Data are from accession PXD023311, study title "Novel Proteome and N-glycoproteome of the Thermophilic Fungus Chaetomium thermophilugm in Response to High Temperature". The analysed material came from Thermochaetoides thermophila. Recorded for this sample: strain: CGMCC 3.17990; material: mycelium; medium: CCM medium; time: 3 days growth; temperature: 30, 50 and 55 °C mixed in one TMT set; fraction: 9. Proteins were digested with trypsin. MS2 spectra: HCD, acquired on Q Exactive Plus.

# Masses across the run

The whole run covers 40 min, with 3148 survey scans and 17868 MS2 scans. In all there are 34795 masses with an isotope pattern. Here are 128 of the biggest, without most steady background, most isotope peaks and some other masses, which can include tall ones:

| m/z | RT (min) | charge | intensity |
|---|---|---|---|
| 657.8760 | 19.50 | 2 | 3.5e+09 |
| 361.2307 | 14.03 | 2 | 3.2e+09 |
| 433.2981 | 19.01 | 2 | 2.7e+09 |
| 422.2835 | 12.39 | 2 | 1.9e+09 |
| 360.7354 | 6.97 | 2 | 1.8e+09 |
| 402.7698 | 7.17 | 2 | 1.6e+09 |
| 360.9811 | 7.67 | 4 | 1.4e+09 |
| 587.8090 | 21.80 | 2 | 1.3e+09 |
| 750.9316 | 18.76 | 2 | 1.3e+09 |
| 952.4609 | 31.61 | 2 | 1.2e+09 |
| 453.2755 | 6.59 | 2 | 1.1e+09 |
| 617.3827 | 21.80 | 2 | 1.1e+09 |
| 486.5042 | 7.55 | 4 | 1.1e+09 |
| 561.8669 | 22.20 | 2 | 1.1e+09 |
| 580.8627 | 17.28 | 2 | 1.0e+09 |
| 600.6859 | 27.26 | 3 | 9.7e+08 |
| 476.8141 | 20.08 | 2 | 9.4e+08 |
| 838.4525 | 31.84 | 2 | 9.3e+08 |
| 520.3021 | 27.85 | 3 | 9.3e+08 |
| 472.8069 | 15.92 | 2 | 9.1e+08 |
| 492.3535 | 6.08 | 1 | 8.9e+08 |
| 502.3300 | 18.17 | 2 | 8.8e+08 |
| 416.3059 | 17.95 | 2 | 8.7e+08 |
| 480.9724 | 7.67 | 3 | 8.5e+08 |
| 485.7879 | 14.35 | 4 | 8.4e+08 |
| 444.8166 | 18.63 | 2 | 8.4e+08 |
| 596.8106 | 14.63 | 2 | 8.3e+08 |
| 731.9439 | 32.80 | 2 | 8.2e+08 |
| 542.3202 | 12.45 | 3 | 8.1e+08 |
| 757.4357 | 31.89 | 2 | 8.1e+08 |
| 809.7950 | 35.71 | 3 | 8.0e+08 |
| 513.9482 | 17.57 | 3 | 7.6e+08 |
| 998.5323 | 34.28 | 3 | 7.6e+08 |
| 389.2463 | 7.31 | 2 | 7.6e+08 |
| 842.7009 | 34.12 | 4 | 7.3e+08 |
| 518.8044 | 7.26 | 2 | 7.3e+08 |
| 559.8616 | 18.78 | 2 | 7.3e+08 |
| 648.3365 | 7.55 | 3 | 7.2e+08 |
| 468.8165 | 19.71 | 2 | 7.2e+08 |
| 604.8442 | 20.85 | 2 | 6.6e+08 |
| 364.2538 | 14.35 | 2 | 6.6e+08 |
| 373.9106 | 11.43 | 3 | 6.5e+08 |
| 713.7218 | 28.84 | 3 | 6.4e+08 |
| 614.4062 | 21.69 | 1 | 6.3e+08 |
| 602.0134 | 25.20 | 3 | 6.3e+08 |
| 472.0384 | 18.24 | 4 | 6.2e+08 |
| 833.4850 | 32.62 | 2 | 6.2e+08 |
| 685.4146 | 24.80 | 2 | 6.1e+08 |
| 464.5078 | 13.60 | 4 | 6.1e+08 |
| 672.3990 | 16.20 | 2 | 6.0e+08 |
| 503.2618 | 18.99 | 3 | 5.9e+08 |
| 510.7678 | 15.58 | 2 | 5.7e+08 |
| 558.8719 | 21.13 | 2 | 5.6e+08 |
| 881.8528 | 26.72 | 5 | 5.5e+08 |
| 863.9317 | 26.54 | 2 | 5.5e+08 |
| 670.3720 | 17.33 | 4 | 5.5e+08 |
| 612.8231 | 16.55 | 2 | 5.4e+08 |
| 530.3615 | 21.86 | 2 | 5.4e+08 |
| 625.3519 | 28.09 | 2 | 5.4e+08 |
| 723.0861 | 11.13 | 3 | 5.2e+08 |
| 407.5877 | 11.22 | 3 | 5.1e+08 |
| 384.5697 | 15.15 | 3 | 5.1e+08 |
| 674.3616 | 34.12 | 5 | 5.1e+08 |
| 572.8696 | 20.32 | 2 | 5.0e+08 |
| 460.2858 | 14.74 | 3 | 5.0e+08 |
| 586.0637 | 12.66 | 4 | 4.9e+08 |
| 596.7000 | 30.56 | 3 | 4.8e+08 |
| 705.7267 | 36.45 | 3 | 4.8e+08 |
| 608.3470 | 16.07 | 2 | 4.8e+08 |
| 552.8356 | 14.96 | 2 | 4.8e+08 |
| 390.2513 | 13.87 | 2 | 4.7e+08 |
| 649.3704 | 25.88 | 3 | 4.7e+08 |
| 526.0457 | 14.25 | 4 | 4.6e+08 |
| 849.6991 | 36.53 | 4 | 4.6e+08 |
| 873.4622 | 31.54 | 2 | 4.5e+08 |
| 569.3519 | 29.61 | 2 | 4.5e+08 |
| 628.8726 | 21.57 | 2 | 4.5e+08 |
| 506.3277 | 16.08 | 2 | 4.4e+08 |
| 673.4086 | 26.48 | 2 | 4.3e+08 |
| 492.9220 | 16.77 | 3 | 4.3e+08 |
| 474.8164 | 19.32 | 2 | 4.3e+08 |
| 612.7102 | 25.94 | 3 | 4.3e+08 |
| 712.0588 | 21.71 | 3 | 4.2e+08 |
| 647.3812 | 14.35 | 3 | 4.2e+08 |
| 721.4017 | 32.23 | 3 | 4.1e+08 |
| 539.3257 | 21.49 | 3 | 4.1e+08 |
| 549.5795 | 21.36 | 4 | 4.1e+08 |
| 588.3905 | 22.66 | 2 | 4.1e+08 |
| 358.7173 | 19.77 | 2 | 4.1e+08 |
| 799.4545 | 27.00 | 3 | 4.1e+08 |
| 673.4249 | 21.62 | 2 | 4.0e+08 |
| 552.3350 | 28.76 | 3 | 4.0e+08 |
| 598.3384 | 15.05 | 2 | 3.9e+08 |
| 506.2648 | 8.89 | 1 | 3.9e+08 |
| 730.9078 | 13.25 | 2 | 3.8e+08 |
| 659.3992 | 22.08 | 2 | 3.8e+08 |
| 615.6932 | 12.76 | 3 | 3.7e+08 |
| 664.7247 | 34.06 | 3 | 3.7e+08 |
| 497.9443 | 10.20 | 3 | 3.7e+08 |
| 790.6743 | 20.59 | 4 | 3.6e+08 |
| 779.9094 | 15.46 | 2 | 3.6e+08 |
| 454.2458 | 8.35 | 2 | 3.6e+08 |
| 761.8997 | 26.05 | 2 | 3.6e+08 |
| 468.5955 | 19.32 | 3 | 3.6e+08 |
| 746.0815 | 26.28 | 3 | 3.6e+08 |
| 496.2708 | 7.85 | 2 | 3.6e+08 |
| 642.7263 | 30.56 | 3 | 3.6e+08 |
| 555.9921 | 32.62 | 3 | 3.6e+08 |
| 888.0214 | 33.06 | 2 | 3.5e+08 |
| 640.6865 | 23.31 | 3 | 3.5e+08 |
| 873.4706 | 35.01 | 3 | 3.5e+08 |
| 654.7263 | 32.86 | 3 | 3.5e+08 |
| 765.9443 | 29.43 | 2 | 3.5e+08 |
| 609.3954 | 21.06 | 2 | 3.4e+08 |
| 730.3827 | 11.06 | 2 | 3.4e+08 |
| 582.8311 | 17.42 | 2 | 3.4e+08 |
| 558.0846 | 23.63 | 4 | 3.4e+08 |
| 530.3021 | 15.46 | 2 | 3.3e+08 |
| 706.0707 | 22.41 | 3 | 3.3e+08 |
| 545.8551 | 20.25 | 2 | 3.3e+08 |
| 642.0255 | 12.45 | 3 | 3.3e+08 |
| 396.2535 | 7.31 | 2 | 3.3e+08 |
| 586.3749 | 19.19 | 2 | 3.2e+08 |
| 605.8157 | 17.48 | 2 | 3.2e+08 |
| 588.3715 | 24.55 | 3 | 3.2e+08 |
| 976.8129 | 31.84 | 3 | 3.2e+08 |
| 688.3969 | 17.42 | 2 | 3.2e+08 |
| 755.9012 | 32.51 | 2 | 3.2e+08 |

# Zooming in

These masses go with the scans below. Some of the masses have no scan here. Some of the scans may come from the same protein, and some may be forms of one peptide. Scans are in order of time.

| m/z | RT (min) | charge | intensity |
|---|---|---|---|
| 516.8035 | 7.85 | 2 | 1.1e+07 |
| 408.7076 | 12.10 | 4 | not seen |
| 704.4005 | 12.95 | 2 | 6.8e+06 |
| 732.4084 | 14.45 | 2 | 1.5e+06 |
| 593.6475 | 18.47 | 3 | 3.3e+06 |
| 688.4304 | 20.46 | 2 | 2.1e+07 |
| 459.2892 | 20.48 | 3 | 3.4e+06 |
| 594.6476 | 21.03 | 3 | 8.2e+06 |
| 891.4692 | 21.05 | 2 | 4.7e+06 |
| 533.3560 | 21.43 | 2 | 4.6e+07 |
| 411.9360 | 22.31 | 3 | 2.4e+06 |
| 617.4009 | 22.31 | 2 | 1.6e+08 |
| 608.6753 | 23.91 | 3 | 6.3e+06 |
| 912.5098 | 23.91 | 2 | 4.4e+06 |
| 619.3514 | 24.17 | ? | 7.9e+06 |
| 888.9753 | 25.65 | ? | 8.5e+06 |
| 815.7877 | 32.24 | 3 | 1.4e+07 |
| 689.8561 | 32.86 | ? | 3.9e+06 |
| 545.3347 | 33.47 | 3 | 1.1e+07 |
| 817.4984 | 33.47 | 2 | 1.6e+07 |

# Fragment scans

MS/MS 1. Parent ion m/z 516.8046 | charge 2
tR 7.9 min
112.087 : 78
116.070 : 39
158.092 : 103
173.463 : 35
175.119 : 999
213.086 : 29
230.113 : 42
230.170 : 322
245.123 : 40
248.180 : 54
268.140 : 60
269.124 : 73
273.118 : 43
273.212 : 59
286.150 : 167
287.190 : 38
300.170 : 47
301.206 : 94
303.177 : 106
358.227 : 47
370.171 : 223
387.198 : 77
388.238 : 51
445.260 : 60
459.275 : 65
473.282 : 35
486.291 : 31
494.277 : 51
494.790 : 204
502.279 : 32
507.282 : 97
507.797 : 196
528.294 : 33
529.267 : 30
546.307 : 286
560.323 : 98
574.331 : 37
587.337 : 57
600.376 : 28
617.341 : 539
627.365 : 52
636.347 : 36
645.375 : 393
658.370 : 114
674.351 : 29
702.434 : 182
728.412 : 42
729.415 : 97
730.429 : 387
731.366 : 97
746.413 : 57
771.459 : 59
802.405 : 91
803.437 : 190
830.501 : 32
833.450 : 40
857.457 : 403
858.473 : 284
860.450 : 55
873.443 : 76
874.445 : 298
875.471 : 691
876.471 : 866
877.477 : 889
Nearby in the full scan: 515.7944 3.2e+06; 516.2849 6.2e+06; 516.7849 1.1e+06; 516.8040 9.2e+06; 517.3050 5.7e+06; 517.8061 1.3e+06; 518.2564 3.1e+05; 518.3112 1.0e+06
Call: [TMT6plex]-GTATGIQR
Estimated probability: 0.99
Next best: none in contention
Peak labels:
immonium R-NH3	112.09
y1-NH3	158.09
y1	175.12
int ATG	230.11
whole tag	230.17
y2-NH3	286.15
b1	287.19
y2	303.18
b2	388.24
b3	459.28
y4	473.28
parent-H2O²⁺	507.80
b4	560.32
y5	574.33
b5	617.34
a6	702.43
b6	730.43
y7	746.41

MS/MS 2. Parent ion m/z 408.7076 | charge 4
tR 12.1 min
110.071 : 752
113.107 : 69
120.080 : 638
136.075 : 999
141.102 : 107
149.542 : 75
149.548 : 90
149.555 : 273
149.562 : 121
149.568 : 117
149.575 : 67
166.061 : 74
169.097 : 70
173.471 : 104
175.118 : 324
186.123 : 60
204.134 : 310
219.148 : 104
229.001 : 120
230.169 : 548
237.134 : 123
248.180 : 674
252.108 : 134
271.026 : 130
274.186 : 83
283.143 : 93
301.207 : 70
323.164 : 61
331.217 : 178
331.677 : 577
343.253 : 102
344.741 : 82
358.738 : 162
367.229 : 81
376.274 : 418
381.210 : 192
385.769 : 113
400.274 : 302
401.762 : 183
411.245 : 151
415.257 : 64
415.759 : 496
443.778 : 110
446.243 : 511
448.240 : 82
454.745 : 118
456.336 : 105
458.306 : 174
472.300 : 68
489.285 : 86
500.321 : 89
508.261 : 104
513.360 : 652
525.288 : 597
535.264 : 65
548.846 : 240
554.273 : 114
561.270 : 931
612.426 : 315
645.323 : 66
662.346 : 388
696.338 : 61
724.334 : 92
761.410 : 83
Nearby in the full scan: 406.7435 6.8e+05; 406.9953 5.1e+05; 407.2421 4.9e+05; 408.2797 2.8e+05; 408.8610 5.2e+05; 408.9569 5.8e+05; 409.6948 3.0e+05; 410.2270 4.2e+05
Call: [TMT6plex]-TN[Deamidated]DYFVHNHVR
Estimated probability: 0.99
Next best: none in contention
Peak labels:
immonium H	110.07
immonium F	120.08
immonium Y	136.08
y1	175.12
whole tag	230.17
int VH	237.13
int HN	252.11
y2	274.19
y5-NH3²⁺	323.16
b1	331.22
y5²⁺	331.68
y6²⁺	381.21
y3	411.25
b2	446.24
y7²⁺	454.75
y4-NH3	508.26
y4	525.29
b7²⁺	554.27
b3	561.27
y5-NH3	645.32
y5	662.35
a4	696.34
b4	724.33
y6	761.41

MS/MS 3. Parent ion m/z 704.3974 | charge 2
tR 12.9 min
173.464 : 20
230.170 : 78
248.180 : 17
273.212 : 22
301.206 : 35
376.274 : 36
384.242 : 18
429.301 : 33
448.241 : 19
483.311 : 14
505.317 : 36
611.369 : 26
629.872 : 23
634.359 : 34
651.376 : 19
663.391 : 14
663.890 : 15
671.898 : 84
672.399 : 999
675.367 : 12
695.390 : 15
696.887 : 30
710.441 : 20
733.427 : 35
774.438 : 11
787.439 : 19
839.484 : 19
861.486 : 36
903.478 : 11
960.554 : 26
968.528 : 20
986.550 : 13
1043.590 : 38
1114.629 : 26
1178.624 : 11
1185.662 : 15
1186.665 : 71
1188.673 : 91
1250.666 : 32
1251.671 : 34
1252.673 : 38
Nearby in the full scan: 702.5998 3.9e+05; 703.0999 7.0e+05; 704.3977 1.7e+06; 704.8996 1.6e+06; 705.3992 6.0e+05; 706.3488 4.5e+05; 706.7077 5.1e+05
Call: [TMT6plex]-AM[Oxidation]VQVEEK[TMT6plex]
Estimated probability: 0.99
Next best: none in contention
Peak labels:
whole tag	230.17
a1	273.21
b1	301.21
y1	376.27
b2-CH4SO	384.24
b2	448.24
b3-CH4SO	483.31
y2	505.32
b4-CH4SO	611.37
y3	634.36
parent-CH4SO²⁺	672.40
b4	675.37
parent-H2O²⁺	695.39
b5-CH4SO	710.44
y4	733.43
b5	774.44
b6-CH4SO	839.48
y5	861.49
b6	903.48
y6	960.55
b7-CH4SO	968.53
y7-CH4SO	1043.59

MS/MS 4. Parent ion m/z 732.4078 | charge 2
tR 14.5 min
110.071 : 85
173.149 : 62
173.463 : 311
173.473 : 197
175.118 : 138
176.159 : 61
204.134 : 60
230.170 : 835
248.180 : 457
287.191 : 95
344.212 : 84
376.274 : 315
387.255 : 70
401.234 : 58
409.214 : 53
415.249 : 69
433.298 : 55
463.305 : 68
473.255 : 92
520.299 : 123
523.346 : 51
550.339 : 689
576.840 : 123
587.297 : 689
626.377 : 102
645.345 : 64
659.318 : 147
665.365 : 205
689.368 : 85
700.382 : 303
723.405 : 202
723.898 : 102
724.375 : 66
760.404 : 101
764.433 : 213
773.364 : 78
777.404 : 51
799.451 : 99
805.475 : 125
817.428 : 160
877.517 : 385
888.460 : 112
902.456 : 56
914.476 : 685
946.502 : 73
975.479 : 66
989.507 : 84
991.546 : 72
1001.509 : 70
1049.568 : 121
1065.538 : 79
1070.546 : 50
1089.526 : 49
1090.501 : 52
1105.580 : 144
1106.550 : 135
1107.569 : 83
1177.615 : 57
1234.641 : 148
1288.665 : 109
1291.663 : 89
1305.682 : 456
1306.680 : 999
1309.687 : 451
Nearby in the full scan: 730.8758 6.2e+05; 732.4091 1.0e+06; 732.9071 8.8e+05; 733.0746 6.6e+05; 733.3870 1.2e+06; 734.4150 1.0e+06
Call: [TMT6plex]-GGAGN[Deamidated]IVDSSK[TMT6plex]
Estimated probability: 0.85
Next best: another sequence or form - 0.15
Peak labels:
whole tag	230.17
b1	287.19
b2	344.21
y1	376.27
a3	387.26
b3	415.25
y2	463.31
y3	550.34
b5	587.30
y4	665.37
b6	700.38
parent-H2O²⁺	723.41
parent-NH3²⁺	723.90
y5	764.43
b7	799.45
y6	877.52
b8	914.48
b9	1001.51
y8	1049.57
y10	1177.62

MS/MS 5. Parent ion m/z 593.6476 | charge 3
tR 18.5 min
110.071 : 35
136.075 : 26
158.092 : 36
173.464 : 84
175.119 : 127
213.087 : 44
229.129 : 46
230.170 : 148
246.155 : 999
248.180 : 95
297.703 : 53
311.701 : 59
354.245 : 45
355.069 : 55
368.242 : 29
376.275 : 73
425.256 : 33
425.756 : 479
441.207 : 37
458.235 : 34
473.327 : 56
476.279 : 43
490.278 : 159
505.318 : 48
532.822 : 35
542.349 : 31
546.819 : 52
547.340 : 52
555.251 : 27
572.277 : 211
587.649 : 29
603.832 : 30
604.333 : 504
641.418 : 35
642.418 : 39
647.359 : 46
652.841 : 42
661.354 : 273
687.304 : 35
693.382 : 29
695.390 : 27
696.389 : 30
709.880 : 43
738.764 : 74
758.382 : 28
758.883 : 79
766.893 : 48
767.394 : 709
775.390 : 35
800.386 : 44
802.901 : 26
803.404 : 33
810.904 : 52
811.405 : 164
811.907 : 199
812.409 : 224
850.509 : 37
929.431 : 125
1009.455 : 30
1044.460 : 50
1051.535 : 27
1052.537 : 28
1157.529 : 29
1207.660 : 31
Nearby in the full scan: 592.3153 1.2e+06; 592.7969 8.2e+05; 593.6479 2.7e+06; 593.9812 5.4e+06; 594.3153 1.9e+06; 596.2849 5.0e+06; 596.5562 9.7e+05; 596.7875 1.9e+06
Call: unidentified

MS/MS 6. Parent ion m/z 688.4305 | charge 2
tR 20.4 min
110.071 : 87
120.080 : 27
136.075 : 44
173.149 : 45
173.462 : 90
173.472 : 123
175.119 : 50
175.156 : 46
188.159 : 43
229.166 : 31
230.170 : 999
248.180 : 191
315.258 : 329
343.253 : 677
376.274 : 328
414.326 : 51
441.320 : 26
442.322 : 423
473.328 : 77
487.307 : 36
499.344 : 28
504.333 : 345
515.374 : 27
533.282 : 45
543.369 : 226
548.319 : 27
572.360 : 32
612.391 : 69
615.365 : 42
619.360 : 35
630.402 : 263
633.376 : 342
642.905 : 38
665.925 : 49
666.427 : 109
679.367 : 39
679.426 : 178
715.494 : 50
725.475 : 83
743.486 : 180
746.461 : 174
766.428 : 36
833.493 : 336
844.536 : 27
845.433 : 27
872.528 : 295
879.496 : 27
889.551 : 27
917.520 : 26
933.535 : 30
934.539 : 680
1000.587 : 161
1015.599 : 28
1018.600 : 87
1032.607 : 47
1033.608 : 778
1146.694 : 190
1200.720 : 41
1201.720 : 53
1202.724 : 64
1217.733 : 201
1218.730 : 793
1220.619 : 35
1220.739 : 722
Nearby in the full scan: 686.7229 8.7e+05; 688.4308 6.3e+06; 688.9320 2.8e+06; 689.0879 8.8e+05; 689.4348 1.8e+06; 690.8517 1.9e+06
Call: [TMT6plex]-IVTSIEQK[TMT6plex]
Estimated probability: 0.99
Next best: none in contention
Peak labels:
whole tag	230.17
a1	315.26
b1	343.25
y1	376.27
a2	414.33
b2	442.32
y2-NH3	487.31
y2	504.33
a3	515.37
b3	543.37
b4-H2O	612.39
y3-H2O	615.37
b4	630.40
y3	633.38
parent-H2O²⁺	679.43
a5	715.49
b5-H2O	725.48
b5	743.49
y4	746.46
y5	833.49
a6	844.54
b6	872.53
y6-NH3	917.52
y6	934.54
b7	1000.59
y7-H2O	1015.60
y7	1033.61

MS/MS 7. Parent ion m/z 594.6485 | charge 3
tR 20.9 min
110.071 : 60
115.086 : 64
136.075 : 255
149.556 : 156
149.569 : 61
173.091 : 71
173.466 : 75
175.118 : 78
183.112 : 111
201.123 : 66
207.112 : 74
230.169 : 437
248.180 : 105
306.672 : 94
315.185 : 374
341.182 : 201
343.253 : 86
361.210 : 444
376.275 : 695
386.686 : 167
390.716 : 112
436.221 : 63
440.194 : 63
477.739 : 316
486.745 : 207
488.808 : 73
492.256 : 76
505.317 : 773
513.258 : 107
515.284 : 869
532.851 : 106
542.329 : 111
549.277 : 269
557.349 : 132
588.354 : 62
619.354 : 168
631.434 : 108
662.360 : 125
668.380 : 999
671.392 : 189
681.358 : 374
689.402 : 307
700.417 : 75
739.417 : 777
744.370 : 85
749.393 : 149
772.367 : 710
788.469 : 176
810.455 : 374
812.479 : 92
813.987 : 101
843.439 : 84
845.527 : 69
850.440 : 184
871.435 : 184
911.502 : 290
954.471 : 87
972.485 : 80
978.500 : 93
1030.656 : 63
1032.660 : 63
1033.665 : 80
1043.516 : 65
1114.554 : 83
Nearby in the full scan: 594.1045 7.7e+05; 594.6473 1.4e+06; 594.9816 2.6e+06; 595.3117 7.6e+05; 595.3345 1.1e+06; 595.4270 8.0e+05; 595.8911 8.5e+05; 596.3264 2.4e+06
Call: [TMT6plex]-MPGPC[Carbamidomethyl]VTAAYEK[TMT6plex]
Estimated probability: 0.99
Next best: none in contention
Peak labels:
immonium Y	136.08
int TA	173.09
int VT-H2O	183.11
int VT	201.12
whole tag	230.17
b1	361.21
y1	376.28
y2	505.32
b3	515.28
y3	668.38
y4	739.42
a5	744.37
b5	772.37
y5	810.46
a6	843.44
b6	871.44
y6	911.50
b7-H2O	954.47
b7	972.49
b8	1043.52
b9	1114.55

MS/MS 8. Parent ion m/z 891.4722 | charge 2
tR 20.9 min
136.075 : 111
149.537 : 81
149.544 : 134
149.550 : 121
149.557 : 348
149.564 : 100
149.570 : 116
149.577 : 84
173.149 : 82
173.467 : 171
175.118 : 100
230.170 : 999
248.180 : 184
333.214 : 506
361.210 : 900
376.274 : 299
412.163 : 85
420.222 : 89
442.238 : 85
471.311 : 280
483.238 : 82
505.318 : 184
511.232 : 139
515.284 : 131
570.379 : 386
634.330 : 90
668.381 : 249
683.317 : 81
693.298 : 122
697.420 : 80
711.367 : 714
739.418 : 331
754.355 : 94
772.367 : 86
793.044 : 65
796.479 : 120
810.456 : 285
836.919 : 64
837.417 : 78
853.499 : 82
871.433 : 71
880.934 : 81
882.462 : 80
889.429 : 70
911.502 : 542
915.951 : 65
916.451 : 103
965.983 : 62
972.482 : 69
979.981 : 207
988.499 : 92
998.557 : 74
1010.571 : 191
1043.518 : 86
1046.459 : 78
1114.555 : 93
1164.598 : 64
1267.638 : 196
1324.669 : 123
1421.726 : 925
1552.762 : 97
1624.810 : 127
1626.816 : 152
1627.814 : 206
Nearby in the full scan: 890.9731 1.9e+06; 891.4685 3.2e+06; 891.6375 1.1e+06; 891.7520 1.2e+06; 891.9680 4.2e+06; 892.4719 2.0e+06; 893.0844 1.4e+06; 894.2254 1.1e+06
The same neutral mass as scan 7, in a different charge state and at about the same time. Recurring here: that scan's b8, b9, y1, y2, y3, y4, y5 and y6.
Call: [TMT6plex]-MPGPC[Carbamidomethyl]VTAAYEK[TMT6plex]
Estimated probability: 0.99
Next best: none in contention
Peak labels:
immonium Y	136.08
whole tag	230.17
a1	333.21
b1	361.21
y1	376.27
int PGPC[Carbamidomethyl]	412.16
y2	505.32
int PGPC[Carbamidomethyl]V	511.23
b3	515.28
y9²⁺	634.33
y3	668.38
y11²⁺	711.37
y4	739.42
b5-H2O	754.36
b5	772.37
y5	810.46
b6	871.43
parent-H2O²⁺	882.46
y6	911.50
b7	972.48
y7	1010.57
b8	1043.52
b9	1114.56
y10	1324.67
y11	1421.73

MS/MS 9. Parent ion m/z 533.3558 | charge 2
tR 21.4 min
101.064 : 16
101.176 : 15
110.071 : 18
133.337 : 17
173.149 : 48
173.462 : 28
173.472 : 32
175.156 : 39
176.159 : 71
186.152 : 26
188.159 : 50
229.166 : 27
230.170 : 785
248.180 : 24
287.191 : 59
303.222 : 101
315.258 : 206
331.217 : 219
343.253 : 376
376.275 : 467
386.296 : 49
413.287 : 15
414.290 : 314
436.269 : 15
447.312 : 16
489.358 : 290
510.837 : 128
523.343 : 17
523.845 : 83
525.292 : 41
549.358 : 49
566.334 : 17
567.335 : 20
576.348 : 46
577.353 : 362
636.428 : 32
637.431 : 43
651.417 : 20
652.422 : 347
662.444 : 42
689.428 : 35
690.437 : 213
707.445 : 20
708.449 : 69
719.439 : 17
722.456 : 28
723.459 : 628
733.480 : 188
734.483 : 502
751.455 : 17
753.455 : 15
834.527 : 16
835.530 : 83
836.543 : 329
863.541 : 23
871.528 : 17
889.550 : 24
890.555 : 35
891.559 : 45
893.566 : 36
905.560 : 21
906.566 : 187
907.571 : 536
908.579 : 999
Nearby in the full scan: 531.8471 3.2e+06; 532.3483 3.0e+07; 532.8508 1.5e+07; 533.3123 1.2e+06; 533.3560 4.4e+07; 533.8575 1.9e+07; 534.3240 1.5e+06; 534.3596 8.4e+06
Call: no peptide assigned

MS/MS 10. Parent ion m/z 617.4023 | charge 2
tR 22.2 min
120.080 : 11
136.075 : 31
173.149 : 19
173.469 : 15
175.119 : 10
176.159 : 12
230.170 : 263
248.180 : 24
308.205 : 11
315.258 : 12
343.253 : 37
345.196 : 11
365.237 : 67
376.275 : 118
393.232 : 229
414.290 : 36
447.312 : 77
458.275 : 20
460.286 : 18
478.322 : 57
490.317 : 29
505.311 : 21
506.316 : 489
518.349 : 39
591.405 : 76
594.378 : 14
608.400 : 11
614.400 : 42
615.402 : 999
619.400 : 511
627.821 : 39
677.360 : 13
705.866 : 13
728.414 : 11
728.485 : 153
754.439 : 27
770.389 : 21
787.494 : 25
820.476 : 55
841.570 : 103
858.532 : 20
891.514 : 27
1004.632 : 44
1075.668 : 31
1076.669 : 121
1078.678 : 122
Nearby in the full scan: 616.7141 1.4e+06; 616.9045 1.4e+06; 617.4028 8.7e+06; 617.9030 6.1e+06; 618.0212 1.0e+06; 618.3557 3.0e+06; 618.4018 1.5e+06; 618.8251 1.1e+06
Call: [TMT6plex]-YLIPAAK[TMT6plex]
Estimated probability: 0.99
Next best: none in contention
Peak labels:
immonium Y	136.08
whole tag	230.17
y4²⁺	308.21
a1	365.24
y1	376.28
b1	393.23
y2	447.31
a2	478.32
b2	506.32
y3	518.35
a3	591.41
parent-H2O²⁺	608.40
y4	615.40
b3	619.40
y5	728.49
b5	787.49
y6	841.57
b6	858.53

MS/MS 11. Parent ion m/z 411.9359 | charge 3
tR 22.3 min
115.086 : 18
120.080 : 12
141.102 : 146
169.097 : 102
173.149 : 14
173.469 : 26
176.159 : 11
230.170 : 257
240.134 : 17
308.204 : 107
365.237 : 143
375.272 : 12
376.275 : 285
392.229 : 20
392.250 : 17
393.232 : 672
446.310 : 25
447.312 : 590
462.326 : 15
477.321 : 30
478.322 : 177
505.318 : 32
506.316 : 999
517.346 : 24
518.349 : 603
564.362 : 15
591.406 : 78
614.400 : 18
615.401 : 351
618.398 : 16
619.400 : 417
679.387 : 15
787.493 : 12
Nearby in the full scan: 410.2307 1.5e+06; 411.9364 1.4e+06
Same neutral mass as scan 10, at another charge and at about the same time. The peaks in common include scan 10's b2, b3, b5, y1, y2, y3, y4 and y4²⁺.
Call: [TMT6plex]-YLIPAAK[TMT6plex]
Estimated probability: 0.99
Next best: none in contention
Peak labels:
int PA-CO	141.10
int PA	169.10
whole tag	230.17
int PAA	240.13
y4²⁺	308.20
a1	365.24
y1	376.28
b1	393.23
y2	447.31
a2	478.32
b2	506.32
y3	518.35
a3	591.41
y4	615.40
b3	619.40
b5	787.49

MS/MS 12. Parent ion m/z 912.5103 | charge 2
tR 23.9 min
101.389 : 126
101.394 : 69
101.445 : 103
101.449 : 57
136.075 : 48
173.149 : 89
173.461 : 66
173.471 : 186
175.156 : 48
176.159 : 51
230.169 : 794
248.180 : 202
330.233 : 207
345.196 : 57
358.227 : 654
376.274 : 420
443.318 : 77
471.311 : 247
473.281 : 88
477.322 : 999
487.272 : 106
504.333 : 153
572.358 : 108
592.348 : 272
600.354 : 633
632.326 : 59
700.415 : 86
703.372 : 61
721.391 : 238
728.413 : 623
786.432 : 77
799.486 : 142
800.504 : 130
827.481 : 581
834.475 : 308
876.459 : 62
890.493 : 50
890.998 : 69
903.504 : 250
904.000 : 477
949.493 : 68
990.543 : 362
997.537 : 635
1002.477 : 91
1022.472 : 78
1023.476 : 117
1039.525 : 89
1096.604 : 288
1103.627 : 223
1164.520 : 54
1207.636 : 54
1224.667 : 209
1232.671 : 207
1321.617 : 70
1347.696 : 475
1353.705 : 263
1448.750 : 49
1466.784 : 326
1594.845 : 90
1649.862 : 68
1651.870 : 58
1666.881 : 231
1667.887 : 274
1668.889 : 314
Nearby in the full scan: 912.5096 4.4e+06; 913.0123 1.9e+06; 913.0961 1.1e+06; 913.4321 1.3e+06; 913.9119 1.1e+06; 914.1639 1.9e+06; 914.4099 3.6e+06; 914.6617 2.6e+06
Call: [TMT6plex]-QLEQVYLEDTK[TMT6plex]
Estimated probability: 0.99
Next best: none in contention
Peak labels:
immonium Y	136.08
whole tag	230.17
a1	330.23
b1	358.23
y1	376.27
a2	443.32
b2	471.31
y2	477.32
a3	572.36
y3	592.35
b3	600.35
a4	700.42
y4	721.39
b4	728.41
a5	799.49
b5	827.48
y5	834.48
parent-H2O²⁺	903.50
parent-NH3²⁺	904.00
b6	990.54
y6	997.54
y7	1096.60
b7	1103.63
y8-NH3	1207.64
y8	1224.67
b8	1232.67
b9	1347.70
y9	1353.71
b10	1448.75
y10	1466.78
Looks chimeric with: [TMT6plex]-DAALWYEQDGAK[TMT6plex], charge 2, m/z 912.98; its peaks: b3 487.27, y3 504.33, b5 786.43, y6 876.46, b6 949.49, y7 1039.53, b9 1321.62

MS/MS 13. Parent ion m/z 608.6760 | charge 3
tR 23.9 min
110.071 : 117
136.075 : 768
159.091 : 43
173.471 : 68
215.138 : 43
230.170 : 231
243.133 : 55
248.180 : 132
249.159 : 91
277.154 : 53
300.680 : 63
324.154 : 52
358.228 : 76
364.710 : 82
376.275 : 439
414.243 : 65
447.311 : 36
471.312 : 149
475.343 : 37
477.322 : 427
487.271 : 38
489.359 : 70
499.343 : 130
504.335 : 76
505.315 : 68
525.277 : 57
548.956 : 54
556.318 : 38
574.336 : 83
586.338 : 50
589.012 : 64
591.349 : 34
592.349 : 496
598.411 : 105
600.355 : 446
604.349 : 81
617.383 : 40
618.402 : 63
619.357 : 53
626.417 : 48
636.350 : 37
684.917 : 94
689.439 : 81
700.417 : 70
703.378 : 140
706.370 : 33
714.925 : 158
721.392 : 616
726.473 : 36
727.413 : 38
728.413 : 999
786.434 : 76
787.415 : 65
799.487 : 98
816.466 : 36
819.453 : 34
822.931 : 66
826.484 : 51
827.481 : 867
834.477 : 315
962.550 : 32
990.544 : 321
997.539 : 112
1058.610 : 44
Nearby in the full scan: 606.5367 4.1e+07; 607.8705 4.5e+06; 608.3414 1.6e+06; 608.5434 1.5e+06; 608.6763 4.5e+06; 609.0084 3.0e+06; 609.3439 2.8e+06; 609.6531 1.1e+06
The same neutral mass as scan 12, in a different charge state and at about the same time. Recurring here: that scan's b5, b6, y1, y2, y3, y4, y5 and y6.
Call: [TMT6plex]-QLEQVYLEDTK[TMT6plex]
Estimated probability: 0.99
Next best: none in contention
Peak labels:
immonium Y	136.08
int LE-CO	215.14
whole tag	230.17
int LE	243.13
int YL-CO	249.16
int YL	277.15
b1	358.23
y1	376.28
b2	471.31
y2	477.32
y3-H2O	574.34
y3	592.35
b3	600.36
a4	700.42
y4-H2O	703.38
y4	721.39
b4	728.41
a5	799.49
y5-H2O	816.47
b5	827.48
y5	834.48
a6	962.55
b6	990.54
y6	997.54
Looks chimeric with: [TMT6plex]-DAALWYEQDGAK[TMT6plex], charge 3, m/z 608.99; its peaks: y2 447.31, b3 487.27, y3 504.34, y4 619.36, b5 786.43

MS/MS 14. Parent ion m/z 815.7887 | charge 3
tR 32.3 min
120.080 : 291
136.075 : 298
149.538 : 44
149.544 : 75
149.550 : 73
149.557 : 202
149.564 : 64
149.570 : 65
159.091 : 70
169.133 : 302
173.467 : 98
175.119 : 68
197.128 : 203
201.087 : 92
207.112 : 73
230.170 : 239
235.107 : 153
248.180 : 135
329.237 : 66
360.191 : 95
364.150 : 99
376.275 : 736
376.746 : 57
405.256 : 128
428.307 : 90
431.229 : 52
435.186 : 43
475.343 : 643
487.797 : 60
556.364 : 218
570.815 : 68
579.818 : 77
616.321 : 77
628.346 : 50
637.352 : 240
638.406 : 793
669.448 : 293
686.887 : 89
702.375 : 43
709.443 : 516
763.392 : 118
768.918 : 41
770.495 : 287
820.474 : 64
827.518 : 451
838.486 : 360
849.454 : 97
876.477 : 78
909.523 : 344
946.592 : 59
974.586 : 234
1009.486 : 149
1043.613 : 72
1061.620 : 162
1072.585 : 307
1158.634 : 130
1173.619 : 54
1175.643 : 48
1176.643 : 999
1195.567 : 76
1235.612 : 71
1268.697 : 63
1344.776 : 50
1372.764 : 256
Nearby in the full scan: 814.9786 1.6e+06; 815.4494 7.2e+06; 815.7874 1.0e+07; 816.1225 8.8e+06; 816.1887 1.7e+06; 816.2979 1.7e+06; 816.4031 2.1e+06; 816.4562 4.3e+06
Call: [TMT6plex]-VVQLTGFSDPVYAEAYVK[TMT6plex] picked at isotope +1
Estimated probability: 0.99
Next best: none in contention
Peak labels:
immonium F	120.08
immonium Y	136.08
int PV-CO	169.13
int PV	197.13
int AE	201.09
int FS-CO	207.11
whole tag	230.17
int FS	235.11
b1	329.24
int PVY	360.19
int YAE	364.15
y1	376.28
b2	428.31
int PVYA	431.23
int YAEA	435.19
y2	475.34
b3	556.36
y3	638.41
b4	669.45
y4	709.44
b5	770.50
y5-H2O	820.47
b6	827.52
y5	838.49
y6	909.52
a7	946.59
b7	974.59
b8-H2O	1043.61
b8	1061.62
y7	1072.59
b9-H2O	1158.63
b9	1176.64
y9	1268.70
a11	1344.78
b11	1372.76

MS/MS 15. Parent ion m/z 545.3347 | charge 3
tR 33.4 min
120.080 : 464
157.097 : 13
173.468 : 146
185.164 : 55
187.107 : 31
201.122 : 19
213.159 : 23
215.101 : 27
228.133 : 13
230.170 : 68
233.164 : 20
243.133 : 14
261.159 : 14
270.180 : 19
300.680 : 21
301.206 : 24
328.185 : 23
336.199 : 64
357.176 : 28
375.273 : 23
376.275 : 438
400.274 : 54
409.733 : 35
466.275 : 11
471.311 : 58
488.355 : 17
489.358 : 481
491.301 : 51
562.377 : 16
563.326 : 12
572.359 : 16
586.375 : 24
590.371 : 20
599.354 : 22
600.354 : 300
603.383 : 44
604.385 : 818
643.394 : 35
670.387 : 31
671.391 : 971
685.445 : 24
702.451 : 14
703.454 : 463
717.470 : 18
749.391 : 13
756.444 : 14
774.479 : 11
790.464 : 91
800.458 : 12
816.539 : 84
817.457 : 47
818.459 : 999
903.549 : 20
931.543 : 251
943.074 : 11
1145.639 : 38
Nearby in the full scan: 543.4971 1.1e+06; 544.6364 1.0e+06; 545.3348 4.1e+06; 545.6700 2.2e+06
Call: [TMT6plex]-AVAEAFLVDLK[TMT6plex]
Estimated probability: 0.99
Next best: none in contention
Peak labels:
immonium F	120.08
int LV-CO	185.16
int VD-CO	187.11
int LV	213.16
int VD	215.10
whole tag	230.17
int FL-CO	233.16
int FL	261.16
b1	301.21
int LVD	328.19
y1	376.28
b2	400.27
b3	471.31
y2	489.36
a4	572.36
y3-H2O	586.38
b4	600.35
y3	604.39
a5	643.39
b5	671.39
y4-H2O	685.45
y4	703.45
a6	790.46
y5	816.54
b6	818.46
a7	903.55
b7	931.54
b9	1145.64

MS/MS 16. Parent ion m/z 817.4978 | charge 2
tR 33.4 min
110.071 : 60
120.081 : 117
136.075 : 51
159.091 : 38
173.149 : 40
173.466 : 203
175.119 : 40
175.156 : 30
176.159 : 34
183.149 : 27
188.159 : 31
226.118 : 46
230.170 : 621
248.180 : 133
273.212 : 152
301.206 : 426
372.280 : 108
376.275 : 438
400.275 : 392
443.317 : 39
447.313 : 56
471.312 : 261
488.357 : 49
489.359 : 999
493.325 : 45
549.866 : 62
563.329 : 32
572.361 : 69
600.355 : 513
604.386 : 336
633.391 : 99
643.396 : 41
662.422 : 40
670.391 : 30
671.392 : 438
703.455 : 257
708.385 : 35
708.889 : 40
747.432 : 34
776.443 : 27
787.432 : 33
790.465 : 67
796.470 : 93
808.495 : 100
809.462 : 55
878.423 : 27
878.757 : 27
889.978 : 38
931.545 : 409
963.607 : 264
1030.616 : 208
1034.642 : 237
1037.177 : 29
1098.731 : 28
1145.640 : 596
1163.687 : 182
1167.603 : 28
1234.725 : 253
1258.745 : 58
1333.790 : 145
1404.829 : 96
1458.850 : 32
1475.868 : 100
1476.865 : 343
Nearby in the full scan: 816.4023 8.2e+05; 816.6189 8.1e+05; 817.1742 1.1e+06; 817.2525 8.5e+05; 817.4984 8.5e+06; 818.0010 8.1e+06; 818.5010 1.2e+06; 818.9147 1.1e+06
The same neutral mass as scan 15, in a different charge state and at about the same time. The peaks in common include that scan's b4, b5, b7, b9, y1, y2, y3 and y4.
Call: [TMT6plex]-AVAEAFLVDLK[TMT6plex]
Estimated probability: 0.99
Next best: none in contention
Peak labels:
immonium F	120.08
whole tag	230.17
a1	273.21
b1	301.21
a2	372.28
y1	376.28
b2	400.28
a3	443.32
b3	471.31
y2	489.36
a4	572.36
b4	600.36
y3	604.39
a5	643.40
b5	671.39
y4	703.46
parent-H2O²⁺	808.50
b7	931.55
y6	963.61
b8	1030.62
y7	1034.64
b9	1145.64
y8	1163.69
y9	1234.73
y10	1333.79

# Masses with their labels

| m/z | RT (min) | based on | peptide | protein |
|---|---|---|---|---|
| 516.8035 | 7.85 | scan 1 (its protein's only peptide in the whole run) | [TMT6plex]-GTATGIQR | Rhamnogalacturonate lyase (G0S9N0) (rests on one peptide) |
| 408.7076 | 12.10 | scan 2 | [TMT6plex]-TN[Deamidated]DYFVHNHVR | Serine/threonine-protein phosphatase (G0SGT5) |
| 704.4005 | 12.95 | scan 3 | [TMT6plex]-AM[Oxidation]VQVEEK[TMT6plex] | Coatomer subunit beta (G0S6G7) |
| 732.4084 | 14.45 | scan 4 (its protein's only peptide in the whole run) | [TMT6plex]-GGAGN[Deamidated]IVDSSK[TMT6plex] | Uncharacterized protein (G0SBI2) (rests on one peptide) |
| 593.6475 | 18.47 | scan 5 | not assigned | - |
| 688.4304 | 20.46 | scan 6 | [TMT6plex]-IVTSIEQK[TMT6plex] | Putative 14-3-3 protein (G0SBQ5) |
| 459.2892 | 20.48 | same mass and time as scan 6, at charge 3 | [TMT6plex]-IVTSIEQK[TMT6plex] | Putative 14-3-3 protein (G0SBQ5) |
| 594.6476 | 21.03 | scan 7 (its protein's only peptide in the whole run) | [TMT6plex]-MPGPC[Carbamidomethyl]VTAAYEK[TMT6plex] | adenine phosphoribosyltransferase (G0SCX6) (rests on one peptide) |
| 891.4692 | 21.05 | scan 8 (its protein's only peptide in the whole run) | [TMT6plex]-MPGPC[Carbamidomethyl]VTAAYEK[TMT6plex] | adenine phosphoribosyltransferase (G0SCX6) (rests on one peptide) |
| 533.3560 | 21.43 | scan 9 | not assigned | - |
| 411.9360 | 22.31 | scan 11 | [TMT6plex]-YLIPAAK[TMT6plex] | Putative 14-3-3 protein (G0SBQ5) |
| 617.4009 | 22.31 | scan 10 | [TMT6plex]-YLIPAAK[TMT6plex] | Putative 14-3-3 protein (G0SBQ5) |
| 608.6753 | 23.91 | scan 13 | [TMT6plex]-QLEQVYLEDTK[TMT6plex] | Coatomer subunit beta (G0S6G7) |
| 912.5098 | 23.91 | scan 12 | [TMT6plex]-QLEQVYLEDTK[TMT6plex] | Coatomer subunit beta (G0S6G7) |
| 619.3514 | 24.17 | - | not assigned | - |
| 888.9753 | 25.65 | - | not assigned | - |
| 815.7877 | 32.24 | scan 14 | [TMT6plex]-VVQLTGFSDPVYAEAYVK[TMT6plex] picked at isotope +1 | Coatomer subunit beta (G0S6G7) |
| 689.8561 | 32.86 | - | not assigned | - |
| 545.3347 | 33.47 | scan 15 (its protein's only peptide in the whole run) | [TMT6plex]-AVAEAFLVDLK[TMT6plex] | Kinase (G0S6Z8) (rests on one peptide) |
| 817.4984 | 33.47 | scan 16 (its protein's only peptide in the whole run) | [TMT6plex]-AVAEAFLVDLK[TMT6plex] | Kinase (G0S6Z8) (rests on one peptide) |

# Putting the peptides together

- Scans 3, 12, 13 and 14: 3 peptides of Coatomer subunit beta (CTHT_0034860, G0S6G7, Chaetomium thermophilum). These scans cover residues 641-651, 656-663 and 726-743 of its 959 residues.
- Scans 6, 10 and 11: 2 peptides of Putative 14-3-3 protein (CTHT_0054410, G0SBQ5, Chaetomium thermophilum). These scans cover residues 40-47 and 85-91 of its 240 residues.